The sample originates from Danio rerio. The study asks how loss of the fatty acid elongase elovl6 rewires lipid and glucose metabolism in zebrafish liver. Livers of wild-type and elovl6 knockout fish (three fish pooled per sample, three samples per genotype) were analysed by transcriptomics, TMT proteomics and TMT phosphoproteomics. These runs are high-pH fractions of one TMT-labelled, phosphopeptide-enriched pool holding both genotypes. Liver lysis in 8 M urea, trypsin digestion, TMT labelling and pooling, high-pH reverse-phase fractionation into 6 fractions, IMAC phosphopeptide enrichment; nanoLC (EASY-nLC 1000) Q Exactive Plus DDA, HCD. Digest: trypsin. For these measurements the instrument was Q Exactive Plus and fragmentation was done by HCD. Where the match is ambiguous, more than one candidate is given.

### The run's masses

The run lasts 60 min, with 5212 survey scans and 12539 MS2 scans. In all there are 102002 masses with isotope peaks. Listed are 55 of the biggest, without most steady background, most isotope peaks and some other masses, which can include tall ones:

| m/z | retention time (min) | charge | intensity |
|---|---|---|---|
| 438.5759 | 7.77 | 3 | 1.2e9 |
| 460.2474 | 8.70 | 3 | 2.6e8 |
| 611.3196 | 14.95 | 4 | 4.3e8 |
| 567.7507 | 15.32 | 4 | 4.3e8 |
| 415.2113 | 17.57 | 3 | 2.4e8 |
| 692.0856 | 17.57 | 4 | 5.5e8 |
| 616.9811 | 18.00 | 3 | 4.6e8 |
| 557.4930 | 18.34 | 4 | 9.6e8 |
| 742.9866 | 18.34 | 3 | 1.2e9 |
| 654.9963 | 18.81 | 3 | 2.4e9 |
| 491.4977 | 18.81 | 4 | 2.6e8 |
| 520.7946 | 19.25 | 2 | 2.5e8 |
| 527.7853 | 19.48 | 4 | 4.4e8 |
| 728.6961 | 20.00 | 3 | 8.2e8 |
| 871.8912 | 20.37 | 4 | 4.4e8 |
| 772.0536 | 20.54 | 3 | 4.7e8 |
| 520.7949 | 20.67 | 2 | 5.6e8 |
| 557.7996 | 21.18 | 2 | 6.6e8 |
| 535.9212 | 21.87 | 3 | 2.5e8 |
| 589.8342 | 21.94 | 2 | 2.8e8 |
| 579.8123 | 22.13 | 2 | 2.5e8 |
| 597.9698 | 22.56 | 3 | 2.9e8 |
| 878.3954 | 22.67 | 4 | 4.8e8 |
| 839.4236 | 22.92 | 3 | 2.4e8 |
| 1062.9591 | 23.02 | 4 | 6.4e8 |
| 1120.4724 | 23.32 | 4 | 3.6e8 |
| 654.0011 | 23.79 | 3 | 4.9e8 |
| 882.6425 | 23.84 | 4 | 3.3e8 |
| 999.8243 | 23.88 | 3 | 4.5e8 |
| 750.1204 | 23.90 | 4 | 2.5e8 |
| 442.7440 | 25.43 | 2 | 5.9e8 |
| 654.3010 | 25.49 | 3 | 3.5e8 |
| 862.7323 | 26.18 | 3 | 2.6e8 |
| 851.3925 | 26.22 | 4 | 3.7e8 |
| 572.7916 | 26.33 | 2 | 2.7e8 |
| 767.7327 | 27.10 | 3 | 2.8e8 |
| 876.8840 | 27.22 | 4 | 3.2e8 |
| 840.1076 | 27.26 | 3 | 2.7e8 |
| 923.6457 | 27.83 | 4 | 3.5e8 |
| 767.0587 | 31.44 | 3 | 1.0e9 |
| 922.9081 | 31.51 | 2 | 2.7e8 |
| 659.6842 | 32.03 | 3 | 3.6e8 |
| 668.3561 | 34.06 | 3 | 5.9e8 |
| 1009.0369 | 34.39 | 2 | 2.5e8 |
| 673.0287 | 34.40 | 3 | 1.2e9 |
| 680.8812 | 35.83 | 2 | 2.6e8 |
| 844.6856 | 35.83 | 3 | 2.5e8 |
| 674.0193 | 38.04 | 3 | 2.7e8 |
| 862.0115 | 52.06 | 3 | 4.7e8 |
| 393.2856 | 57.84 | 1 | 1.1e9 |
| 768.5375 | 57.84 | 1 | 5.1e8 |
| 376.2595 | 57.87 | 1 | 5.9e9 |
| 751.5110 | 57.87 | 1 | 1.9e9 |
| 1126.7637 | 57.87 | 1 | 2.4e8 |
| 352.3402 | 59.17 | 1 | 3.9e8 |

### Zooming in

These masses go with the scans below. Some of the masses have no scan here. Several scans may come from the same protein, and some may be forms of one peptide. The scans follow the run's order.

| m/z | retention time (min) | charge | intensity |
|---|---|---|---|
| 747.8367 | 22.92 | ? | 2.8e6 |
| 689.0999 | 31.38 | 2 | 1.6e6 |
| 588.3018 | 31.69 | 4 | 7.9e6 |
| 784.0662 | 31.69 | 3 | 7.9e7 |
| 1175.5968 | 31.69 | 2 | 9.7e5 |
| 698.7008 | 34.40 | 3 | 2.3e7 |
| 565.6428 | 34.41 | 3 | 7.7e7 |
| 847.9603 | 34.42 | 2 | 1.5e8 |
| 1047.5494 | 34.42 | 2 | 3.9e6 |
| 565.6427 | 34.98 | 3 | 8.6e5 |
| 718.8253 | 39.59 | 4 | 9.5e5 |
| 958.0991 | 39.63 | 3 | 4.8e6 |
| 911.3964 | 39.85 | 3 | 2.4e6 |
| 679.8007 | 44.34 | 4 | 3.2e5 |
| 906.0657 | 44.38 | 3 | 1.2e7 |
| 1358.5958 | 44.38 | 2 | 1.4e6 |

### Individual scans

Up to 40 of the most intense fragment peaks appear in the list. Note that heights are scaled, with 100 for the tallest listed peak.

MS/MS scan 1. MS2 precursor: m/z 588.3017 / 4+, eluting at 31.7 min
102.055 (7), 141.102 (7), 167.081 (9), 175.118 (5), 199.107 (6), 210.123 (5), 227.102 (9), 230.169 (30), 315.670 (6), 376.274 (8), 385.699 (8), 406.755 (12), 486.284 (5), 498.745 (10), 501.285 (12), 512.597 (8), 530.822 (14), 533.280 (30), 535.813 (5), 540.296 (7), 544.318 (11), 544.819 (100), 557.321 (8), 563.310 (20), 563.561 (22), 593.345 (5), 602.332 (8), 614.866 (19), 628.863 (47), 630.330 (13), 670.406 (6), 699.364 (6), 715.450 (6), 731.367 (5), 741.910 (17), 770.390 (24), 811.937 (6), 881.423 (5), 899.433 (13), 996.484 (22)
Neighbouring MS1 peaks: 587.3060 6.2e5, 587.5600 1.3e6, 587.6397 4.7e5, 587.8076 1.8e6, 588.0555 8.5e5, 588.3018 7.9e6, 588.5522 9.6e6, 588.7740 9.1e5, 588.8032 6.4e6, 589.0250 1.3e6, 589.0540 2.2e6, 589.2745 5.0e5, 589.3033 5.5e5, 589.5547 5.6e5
Top hit: [TMT6plex]-VGDTEK[TMT6plex]PAPEAS[Phospho]PPNFR (confidence 99%)
Marked peaks:
| m/z | ion |
|---|---|
| 102.055 | imm(E) |
| 175.118 | y1+ |
| 199.107 | int. PE-CO |
| 227.102 | int. PE |
| 230.169 | tag ion |
| 315.670 | y5++ |
| 385.699 | y7-H3PO4++ |
| 498.745 | y9-H3PO4++ |
| 501.285 | b3+ |
| 533.280 | y4+ |
| 535.813 | b6-H2O++ |
| 544.819 | b6++ |
| 593.345 | b7++ |
| 602.332 | b4+ |
| 628.863 | b8++ |
| 630.330 | y5+ |
| 731.367 | b5+ |
| 741.910 | b10++ |
| 770.390 | y7-H3PO4+ |
| 811.937 | b12-H3PO4++ |
| 899.433 | y8-H3PO4+ |
| 996.484 | y9-H3PO4+ |

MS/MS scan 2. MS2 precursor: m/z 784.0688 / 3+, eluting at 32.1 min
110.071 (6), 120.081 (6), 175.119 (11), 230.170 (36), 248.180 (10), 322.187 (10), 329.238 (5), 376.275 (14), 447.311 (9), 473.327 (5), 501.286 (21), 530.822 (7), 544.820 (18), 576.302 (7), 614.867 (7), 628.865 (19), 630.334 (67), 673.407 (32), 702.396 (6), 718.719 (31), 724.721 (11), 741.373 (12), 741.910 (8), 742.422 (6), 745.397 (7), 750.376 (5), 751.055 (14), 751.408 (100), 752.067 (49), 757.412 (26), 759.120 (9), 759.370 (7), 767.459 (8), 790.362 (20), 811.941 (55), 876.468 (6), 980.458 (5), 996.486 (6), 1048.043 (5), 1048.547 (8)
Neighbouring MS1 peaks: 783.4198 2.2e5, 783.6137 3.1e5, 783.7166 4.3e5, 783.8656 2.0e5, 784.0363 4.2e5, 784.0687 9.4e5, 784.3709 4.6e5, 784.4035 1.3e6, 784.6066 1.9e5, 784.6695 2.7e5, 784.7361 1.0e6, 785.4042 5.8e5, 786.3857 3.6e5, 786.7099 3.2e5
Same neutral mass as scan 1, at another charge and at about the same time. Shared peaks include that scan's b3+, b6++, b8++, b10++, y1+ and y5+.
Top hit: [TMT6plex]-VGDTEK[TMT6plex]PAPEAS[Phospho]PPNFR (confidence 99%)
Marked peaks:
| m/z | ion |
|---|---|
| 120.081 | imm(F) |
| 175.119 | y1+ |
| 230.170 | tag ion |
| 322.187 | y2+ |
| 329.238 | b1+ |
| 501.286 | b3+ |
| 544.820 | b6++ |
| 628.865 | b8++ |
| 630.334 | y5+ |
| 741.910 | b10++ |
| 751.408 | precursor-H3PO4+++ |
| 811.941 | b12-H3PO4++ |
| 876.468 | y14-H3PO4++ |
| 996.486 | y9-H3PO4+ |

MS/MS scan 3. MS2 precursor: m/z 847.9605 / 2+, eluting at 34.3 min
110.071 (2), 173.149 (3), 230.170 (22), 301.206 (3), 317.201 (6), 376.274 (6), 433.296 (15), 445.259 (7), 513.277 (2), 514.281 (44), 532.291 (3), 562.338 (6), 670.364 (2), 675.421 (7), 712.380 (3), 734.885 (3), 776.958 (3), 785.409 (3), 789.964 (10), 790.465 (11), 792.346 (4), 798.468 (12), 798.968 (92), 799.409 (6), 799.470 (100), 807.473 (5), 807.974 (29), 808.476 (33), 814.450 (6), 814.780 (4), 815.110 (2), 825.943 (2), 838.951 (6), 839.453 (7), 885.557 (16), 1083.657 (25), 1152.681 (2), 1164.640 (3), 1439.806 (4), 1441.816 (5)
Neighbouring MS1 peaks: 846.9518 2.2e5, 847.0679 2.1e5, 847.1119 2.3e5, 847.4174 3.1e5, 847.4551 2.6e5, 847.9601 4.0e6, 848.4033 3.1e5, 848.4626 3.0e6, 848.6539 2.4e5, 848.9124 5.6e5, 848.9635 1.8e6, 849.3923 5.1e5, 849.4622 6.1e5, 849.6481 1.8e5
Top hit: [TMT6plex]-SQS[Phospho]PTPILEGK[TMT6plex] (confidence 98%)
Marked peaks:
| m/z | ion |
|---|---|
| 230.170 | tag ion |
| 317.201 | b1+ |
| 376.274 | y1+ |
| 433.296 | y2+ |
| 445.259 | b2+ |
| 514.281 | b3-H3PO4+ |
| 562.338 | y3+ |
| 675.421 | y4+ |
| 712.380 | b5-H3PO4+ |
| 792.346 | b5-H2O+ |
| 798.968 | precursor-H3PO4++ |
| 799.470 | precursor-H3PO4++ iso1 |
| 838.951 | precursor-H2O++ |
| 839.453 | precursor-H2O++ iso1 |
| 885.557 | y6+ |
| 1083.657 | y8+ |
| 1152.681 | y9-H3PO4+ |
| 1164.640 | b9-H3PO4+ |

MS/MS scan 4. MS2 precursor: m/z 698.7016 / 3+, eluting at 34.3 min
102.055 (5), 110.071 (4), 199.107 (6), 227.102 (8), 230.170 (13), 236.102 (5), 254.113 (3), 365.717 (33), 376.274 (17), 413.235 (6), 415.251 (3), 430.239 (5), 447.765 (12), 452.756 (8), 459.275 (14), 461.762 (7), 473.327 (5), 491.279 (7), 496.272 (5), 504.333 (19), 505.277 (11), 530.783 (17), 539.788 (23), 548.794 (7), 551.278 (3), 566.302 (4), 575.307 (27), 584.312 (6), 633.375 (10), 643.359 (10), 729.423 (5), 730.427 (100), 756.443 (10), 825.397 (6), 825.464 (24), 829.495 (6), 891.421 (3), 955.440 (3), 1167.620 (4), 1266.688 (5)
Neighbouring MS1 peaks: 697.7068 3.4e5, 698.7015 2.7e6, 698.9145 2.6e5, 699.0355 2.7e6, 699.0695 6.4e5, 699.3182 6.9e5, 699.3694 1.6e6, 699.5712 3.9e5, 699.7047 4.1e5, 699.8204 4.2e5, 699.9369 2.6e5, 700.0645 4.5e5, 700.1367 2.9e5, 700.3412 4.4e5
Top hit: [TMT6plex]-AGTPSLS[Phospho]PSSAVPEQK[TMT6plex] (confidence 99%)
Marked peaks:
| m/z | ion |
|---|---|
| 102.055 | imm(E) |
| 199.107 | int. TP |
| 227.102 | int. PE |
| 230.170 | tag ion |
| 365.717 | y4++ |
| 376.274 | y1+ |
| 415.251 | y5++ |
| 459.275 | b3+ |
| 504.333 | y2+ |
| 633.375 | y3+ |
| 643.359 | b5+ |
| 730.427 | y4+ |
| 756.443 | b6+ |
| 825.464 | b7-H3PO4+ |
| 829.495 | y5+ |
| 1167.620 | b11-H3PO4+ |
| 1266.688 | b12-H3PO4+ |

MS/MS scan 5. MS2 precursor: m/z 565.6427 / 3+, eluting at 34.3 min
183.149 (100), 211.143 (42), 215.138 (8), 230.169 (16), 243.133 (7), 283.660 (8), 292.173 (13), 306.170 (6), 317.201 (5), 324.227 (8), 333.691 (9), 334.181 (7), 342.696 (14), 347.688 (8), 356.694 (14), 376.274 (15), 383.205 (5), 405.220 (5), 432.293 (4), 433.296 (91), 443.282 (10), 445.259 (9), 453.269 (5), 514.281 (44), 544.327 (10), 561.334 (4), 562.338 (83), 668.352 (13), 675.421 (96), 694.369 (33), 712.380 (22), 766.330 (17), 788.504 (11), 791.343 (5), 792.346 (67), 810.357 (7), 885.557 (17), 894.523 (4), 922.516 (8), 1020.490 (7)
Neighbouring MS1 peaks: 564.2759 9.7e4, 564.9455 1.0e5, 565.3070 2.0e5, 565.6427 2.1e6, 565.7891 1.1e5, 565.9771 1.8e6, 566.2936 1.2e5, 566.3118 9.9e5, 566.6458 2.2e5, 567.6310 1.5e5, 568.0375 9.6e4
Same neutral mass as scan 3, at another charge and at about the same time. The peaks in common include that scan's b1+, b2+, y1+, y2+, y3+, y4+ and y6+.
Top hit: [TMT6plex]-SQS[Phospho]PTPILEGK[TMT6plex] (confidence 99%)
Marked peaks:
| m/z | ion |
|---|---|
| 183.149 | int. PI-CO |
| 211.143 | int. PI |
| 215.138 | int. LE-CO |
| 230.169 | tag ion |
| 243.133 | int. LE |
| 317.201 | b1+ |
| 324.227 | int. PIL |
| 376.274 | y1+ |
| 433.296 | y2+ |
| 443.282 | y6++ |
| 445.259 | b2+ |
| 453.269 | int. PILE |
| 514.281 | b3-H3PO4+ |
| 544.327 | y3-H2O+ |
| 562.338 | y3+ |
| 675.421 | y4+ |
| 712.380 | b5-H3PO4+ |
| 788.504 | y5+ |
| 792.346 | b5-H2O+ |
| 810.357 | b5+ |
| 885.557 | y6+ |
| 922.516 | b7-H3PO4+ |
| 1020.490 | b7+ |

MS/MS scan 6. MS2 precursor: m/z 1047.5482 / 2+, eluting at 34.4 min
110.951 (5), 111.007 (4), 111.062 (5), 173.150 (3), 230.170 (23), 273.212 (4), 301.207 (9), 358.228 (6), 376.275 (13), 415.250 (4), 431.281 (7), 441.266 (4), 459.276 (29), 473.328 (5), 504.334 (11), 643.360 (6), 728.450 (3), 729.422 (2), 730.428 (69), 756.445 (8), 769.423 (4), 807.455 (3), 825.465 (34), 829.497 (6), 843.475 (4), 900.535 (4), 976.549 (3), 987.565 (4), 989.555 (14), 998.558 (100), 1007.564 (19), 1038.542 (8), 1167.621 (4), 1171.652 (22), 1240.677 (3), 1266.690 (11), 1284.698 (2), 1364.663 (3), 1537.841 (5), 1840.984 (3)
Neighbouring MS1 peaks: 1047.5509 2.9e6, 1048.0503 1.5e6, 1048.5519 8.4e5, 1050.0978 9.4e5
Same neutral mass as scan 4, in a different charge state and at about the same time. Shared peaks include that scan's b3+, b5+, b6+, y1+, y2+, y4+ and y5+.
Top hit: [TMT6plex]-AGTPSLS[Phospho]PSSAVPEQK[TMT6plex] (confidence 95%)
Marked peaks:
| m/z | ion |
|---|---|
| 230.170 | tag ion |
| 273.212 | a1+ |
| 301.207 | b1+ |
| 358.228 | b2+ |
| 376.275 | y1+ |
| 431.281 | a3+ |
| 441.266 | b3-H2O+ |
| 459.276 | b3+ |
| 504.334 | y2+ |
| 643.360 | b5+ |
| 728.450 | a6+ |
| 730.428 | y4+ |
| 756.445 | b6+ |
| 769.423 | y13-H3PO4++ |
| 825.465 | b7-H3PO4+ |
| 829.497 | y5+ |
| 900.535 | y6+ |
| 987.565 | y7+ |
| 998.558 | precursor-H3PO4++ |
| 1038.542 | precursor-H2O++ |
| 1167.621 | b11-H3PO4+ |
| 1171.652 | y9+ |
| 1240.677 | y10-H3PO4+ |
| 1266.690 | b12-H3PO4+ |
| 1364.663 | b12+ |
| 1537.841 | y13-H3PO4+ |

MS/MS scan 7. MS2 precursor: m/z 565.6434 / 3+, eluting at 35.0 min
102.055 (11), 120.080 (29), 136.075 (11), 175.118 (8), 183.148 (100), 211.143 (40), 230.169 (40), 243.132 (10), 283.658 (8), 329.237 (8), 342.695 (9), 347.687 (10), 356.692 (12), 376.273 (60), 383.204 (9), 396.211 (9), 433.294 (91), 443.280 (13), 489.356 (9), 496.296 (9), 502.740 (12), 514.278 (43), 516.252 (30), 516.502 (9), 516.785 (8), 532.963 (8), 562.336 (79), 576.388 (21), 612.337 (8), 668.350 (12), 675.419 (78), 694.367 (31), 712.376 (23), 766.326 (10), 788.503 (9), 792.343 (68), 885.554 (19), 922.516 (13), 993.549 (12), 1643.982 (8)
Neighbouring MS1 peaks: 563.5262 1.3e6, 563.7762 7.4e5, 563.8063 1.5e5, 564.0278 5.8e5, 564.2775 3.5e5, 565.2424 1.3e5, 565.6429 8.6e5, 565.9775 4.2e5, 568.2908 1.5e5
The same neutral mass as scan 3, in a different charge state. Shared peaks include that scan's y1+, y2+, y3+, y4+ and y6+.
Top hit: [TMT6plex]-SQS[Phospho]PTPILEGK[TMT6plex] (confidence 85%) or [TMT6plex]-S[Phospho]QSPTPILEGK[TMT6plex] (confidence 15%)
Marked peaks (best match):
| m/z | ion |
|---|---|
| 102.055 | imm(E) |
| 183.148 | int. PI-CO |
| 211.143 | int. PI |
| 230.169 | tag ion |
| 243.132 | int. LE |
| 376.273 | y1+ |
| 433.294 | y2+ |
| 443.280 | y6++ |
| 514.278 | b3-H3PO4+ |
| 562.336 | y3+ |
| 675.419 | y4+ |
| 712.376 | b5-H3PO4+ |
| 788.503 | y5+ |
| 792.343 | b5-H2O+ |
| 885.554 | y6+ |
| 922.516 | b7-H3PO4+ |

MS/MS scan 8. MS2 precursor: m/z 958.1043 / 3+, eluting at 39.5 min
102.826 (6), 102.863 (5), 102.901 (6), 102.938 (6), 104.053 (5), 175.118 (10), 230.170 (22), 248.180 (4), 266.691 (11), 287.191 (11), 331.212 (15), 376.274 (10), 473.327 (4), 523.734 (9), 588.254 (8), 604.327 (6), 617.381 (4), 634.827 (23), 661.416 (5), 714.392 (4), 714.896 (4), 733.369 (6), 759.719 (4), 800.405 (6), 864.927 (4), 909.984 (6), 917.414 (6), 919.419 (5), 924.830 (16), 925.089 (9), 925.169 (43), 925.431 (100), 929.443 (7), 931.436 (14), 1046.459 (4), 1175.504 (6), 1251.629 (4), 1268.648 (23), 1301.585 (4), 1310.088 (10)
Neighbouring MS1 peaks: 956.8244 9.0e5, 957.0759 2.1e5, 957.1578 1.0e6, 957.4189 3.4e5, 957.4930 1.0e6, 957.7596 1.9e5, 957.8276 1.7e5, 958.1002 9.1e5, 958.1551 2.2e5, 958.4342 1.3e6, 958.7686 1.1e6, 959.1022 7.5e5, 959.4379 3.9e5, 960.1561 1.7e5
Top hit: [TMT6plex]-GPGYES[Phospho]DEEMSLPMTYDEK[TMT6plex]R (confidence 90%)
Marked peaks:
| m/z | ion |
|---|---|
| 104.053 | imm(M) |
| 175.118 | y1+ |
| 230.170 | tag ion |
| 266.691 | y2++ |
| 287.191 | b1+ |
| 331.212 | y3++ |
| 604.327 | b4+ |
| 634.827 | y8++ |
| 661.416 | y3+ |
| 733.369 | b5+ |
| 800.405 | y11++ |
| 864.927 | y12++ |
| 917.414 | b7-H3PO4+ |
| 925.431 | precursor-H3PO4+++ |
| 929.443 | y13++ |
| 1046.459 | b8-H3PO4+ |
| 1175.504 | b9-H3PO4+ |
| 1251.629 | y8-NH3+ |
| 1268.648 | y8+ |

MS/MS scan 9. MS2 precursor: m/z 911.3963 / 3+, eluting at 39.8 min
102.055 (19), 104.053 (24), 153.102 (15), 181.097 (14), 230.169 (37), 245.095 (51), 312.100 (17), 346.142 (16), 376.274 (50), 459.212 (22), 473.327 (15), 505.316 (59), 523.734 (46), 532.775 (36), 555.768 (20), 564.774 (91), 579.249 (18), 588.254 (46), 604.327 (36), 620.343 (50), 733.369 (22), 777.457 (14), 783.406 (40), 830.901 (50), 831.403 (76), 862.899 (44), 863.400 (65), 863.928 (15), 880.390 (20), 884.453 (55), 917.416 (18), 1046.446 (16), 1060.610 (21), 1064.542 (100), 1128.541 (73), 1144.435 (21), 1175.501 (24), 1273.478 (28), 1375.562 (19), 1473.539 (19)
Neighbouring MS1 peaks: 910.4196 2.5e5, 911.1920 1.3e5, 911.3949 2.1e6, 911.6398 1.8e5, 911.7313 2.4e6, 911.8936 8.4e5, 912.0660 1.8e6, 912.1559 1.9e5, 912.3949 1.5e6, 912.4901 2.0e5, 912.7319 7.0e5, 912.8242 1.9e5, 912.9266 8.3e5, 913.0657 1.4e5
Compared with scan 8, this peptide measures about 140.12 Da lighter. Shared peaks include that scan's b4+ and b5+. Moved by the same mass, divided by the ion's charge: scan 8's y8+ to 1128.541 (y7+ here), y8++ to 564.774 (y7++ here).
Top hit: [TMT6plex]-GPGYES[Phospho]DEEMSLPM[Oxidation]TYDEK[TMT6plex] (confidence 99%)
Marked peaks:
| m/z | ion |
|---|---|
| 102.055 | imm(E) |
| 104.053 | imm(M) |
| 230.169 | tag ion |
| 245.095 | int. PM[Oxidation] |
| 346.142 | int. PM[Oxidation]T |
| 376.274 | y1+ |
| 505.316 | y2+ |
| 532.775 | y7-CH4SO++ |
| 555.768 | y7-H2O++ |
| 564.774 | y7++ |
| 604.327 | b4+ |
| 620.343 | y3+ |
| 733.369 | b5+ |
| 783.406 | y4+ |
| 884.453 | y5+ |
| 917.416 | b7-H3PO4+ |
| 1064.542 | y7-CH4SO+ |
| 1128.541 | y7+ |
| 1144.435 | b8+ |
| 1175.501 | b9-H3PO4+ |
| 1273.478 | b9+ |
| 1473.539 | b11-H2O+ |

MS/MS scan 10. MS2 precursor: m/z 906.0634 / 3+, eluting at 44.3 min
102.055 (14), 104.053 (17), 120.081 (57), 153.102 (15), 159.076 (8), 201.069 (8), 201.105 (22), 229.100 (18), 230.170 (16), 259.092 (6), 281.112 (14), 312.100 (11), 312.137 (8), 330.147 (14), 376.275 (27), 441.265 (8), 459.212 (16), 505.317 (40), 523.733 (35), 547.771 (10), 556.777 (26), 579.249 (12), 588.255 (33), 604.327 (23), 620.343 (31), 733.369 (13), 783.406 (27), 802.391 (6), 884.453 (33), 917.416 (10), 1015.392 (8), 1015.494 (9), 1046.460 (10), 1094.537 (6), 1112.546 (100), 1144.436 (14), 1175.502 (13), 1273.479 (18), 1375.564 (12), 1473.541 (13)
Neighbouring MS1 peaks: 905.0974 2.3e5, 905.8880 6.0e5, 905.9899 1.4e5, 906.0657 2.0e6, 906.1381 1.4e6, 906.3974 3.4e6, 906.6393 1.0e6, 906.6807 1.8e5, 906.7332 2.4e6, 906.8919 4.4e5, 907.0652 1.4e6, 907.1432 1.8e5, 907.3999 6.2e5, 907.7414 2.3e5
Against scan 9, the neutral mass is about 16.00 Da lighter. The peaks in common include scan 9's b5+, b8+, b9+, y1+, y2+, y3+, y4+ and y5+. Shifted by that mass, divided by the ion's charge: scan 9's y7+ to 1112.546, y7++ to 556.777.
Top hit: [TMT6plex]-GPGYES[Phospho]DEEMSLPMTYDEK[TMT6plex] (confidence 99%)
Marked peaks:
| m/z | ion |
|---|---|
| 102.055 | imm(E) |
| 104.053 | imm(M) |
| 201.105 | int. PM-CO |
| 229.100 | int. PM |
| 230.170 | tag ion |
| 259.092 | int. EE |
| 312.137 | int. PMT-H2O |
| 330.147 | int. PMT |
| 376.275 | y1+ |
| 441.265 | b3+ |
| 505.317 | y2+ |
| 547.771 | y7-H2O++ |
| 556.777 | y7++ |
| 604.327 | b4+ |
| 620.343 | y3+ |
| 733.369 | b5+ |
| 783.406 | y4+ |
| 802.391 | b6-H3PO4+ |
| 884.453 | y5+ |
| 917.416 | b7-H3PO4+ |
| 1015.392 | b7+ |
| 1015.494 | y6+ |
| 1046.460 | b8-H3PO4+ |
| 1094.537 | y7-H2O+ |
| 1112.546 | y7+ |
| 1144.436 | b8+ |
| 1175.502 | b9-H3PO4+ |
| 1273.479 | b9+ |
| 1473.541 | b11-H2O+ |

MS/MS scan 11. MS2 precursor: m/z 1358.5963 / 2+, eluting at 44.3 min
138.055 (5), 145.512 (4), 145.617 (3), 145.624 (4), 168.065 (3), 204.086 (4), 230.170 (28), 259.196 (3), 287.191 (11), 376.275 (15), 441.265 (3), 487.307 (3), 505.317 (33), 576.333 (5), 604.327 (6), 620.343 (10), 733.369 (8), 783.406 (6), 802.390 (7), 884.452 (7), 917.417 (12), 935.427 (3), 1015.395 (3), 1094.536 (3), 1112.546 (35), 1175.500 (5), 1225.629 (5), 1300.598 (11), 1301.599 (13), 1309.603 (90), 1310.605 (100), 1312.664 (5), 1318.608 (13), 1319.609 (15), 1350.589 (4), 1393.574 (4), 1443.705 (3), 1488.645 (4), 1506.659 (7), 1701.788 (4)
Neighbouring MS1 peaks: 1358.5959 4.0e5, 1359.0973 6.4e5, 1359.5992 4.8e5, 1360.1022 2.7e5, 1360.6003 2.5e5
The same neutral mass as scan 10, at another charge and at about the same time. Shared peaks include that scan's b5+, b7+, y1+, y2+, y3+, y4+, y5+ and y7+.
Top hit: [TMT6plex]-GPGYES[Phospho]DEEMSLPMTYDEK[TMT6plex] (confidence 99%)
Marked peaks:
| m/z | ion |
|---|---|
| 230.170 | tag ion |
| 259.196 | a1+ |
| 287.191 | b1+ |
| 376.275 | y1+ |
| 441.265 | b3+ |
| 487.307 | y2-H2O+ |
| 505.317 | y2+ |
| 576.333 | a4+ |
| 604.327 | b4+ |
| 620.343 | y3+ |
| 733.369 | b5+ |
| 783.406 | y4+ |
| 802.390 | b6-H3PO4+ |
| 884.452 | y5+ |
| 917.417 | b7-H3PO4+ |
| 1015.395 | b7+ |
| 1094.536 | y7-H2O+ |
| 1112.546 | y7+ |
| 1175.500 | b9-H3PO4+ |
| 1225.629 | y8+ |
| 1309.603 | precursor-H3PO4++ |
| 1312.664 | y9+ |
| 1393.574 | b11-H3PO4+ |
| 1443.705 | y10+ |
| 1506.659 | b12-H3PO4+ |
| 1701.788 | y12+ |

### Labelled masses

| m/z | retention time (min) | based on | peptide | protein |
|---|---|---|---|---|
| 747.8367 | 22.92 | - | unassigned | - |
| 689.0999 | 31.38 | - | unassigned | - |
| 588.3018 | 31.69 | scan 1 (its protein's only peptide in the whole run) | [TMT6plex]-VGDTEK[TMT6plex]PAPEAS[Phospho]PPNFR | DKEY-226M8.1 (rests on one peptide) |
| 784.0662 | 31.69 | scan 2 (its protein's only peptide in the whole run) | [TMT6plex]-VGDTEK[TMT6plex]PAPEAS[Phospho]PPNFR | DKEY-226M8.1 (rests on one peptide) |
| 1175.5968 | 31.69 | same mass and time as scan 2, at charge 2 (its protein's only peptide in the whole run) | [TMT6plex]-VGDTEK[TMT6plex]PAPEAS[Phospho]PPNFR | DKEY-226M8.1 (rests on one peptide) |
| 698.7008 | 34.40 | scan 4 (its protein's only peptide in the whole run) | [TMT6plex]-AGTPSLS[Phospho]PSSAVPEQK[TMT6plex] | atxn2 (rests on one peptide) |
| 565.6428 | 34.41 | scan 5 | [TMT6plex]-SQS[Phospho]PTPILEGK[TMT6plex] | brd3a |
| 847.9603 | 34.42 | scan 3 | [TMT6plex]-SQS[Phospho]PTPILEGK[TMT6plex] | brd3a |
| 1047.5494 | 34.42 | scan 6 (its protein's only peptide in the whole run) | [TMT6plex]-AGTPSLS[Phospho]PSSAVPEQK[TMT6plex] | atxn2 (rests on one peptide) |
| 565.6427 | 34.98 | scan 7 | [TMT6plex]-SQS[Phospho]PTPILEGK[TMT6plex] (site uncertain) | brd3a |
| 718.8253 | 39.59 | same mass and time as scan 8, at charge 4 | [TMT6plex]-GPGYES[Phospho]DEEMSLPMTYDEK[TMT6plex]R | brd3a |
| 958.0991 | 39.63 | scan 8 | [TMT6plex]-GPGYES[Phospho]DEEMSLPMTYDEK[TMT6plex]R | brd3a |
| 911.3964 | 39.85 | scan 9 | [TMT6plex]-GPGYES[Phospho]DEEMSLPM[Oxidation]TYDEK[TMT6plex] | brd3a |
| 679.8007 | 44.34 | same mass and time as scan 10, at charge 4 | [TMT6plex]-GPGYES[Phospho]DEEMSLPMTYDEK[TMT6plex] | brd3a |
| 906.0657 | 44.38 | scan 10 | [TMT6plex]-GPGYES[Phospho]DEEMSLPMTYDEK[TMT6plex] | brd3a |
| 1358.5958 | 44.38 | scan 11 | [TMT6plex]-GPGYES[Phospho]DEEMSLPMTYDEK[TMT6plex] | brd3a |

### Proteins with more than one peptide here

- Scans 3, 5, 7, 8, 9, 10 and 11: 3 peptides of Bromodomain-containing protein 3a isoform X1 (brd3a, A0AC58I827). These scans cover residues 245-255 and 562-581 of its 683 residues.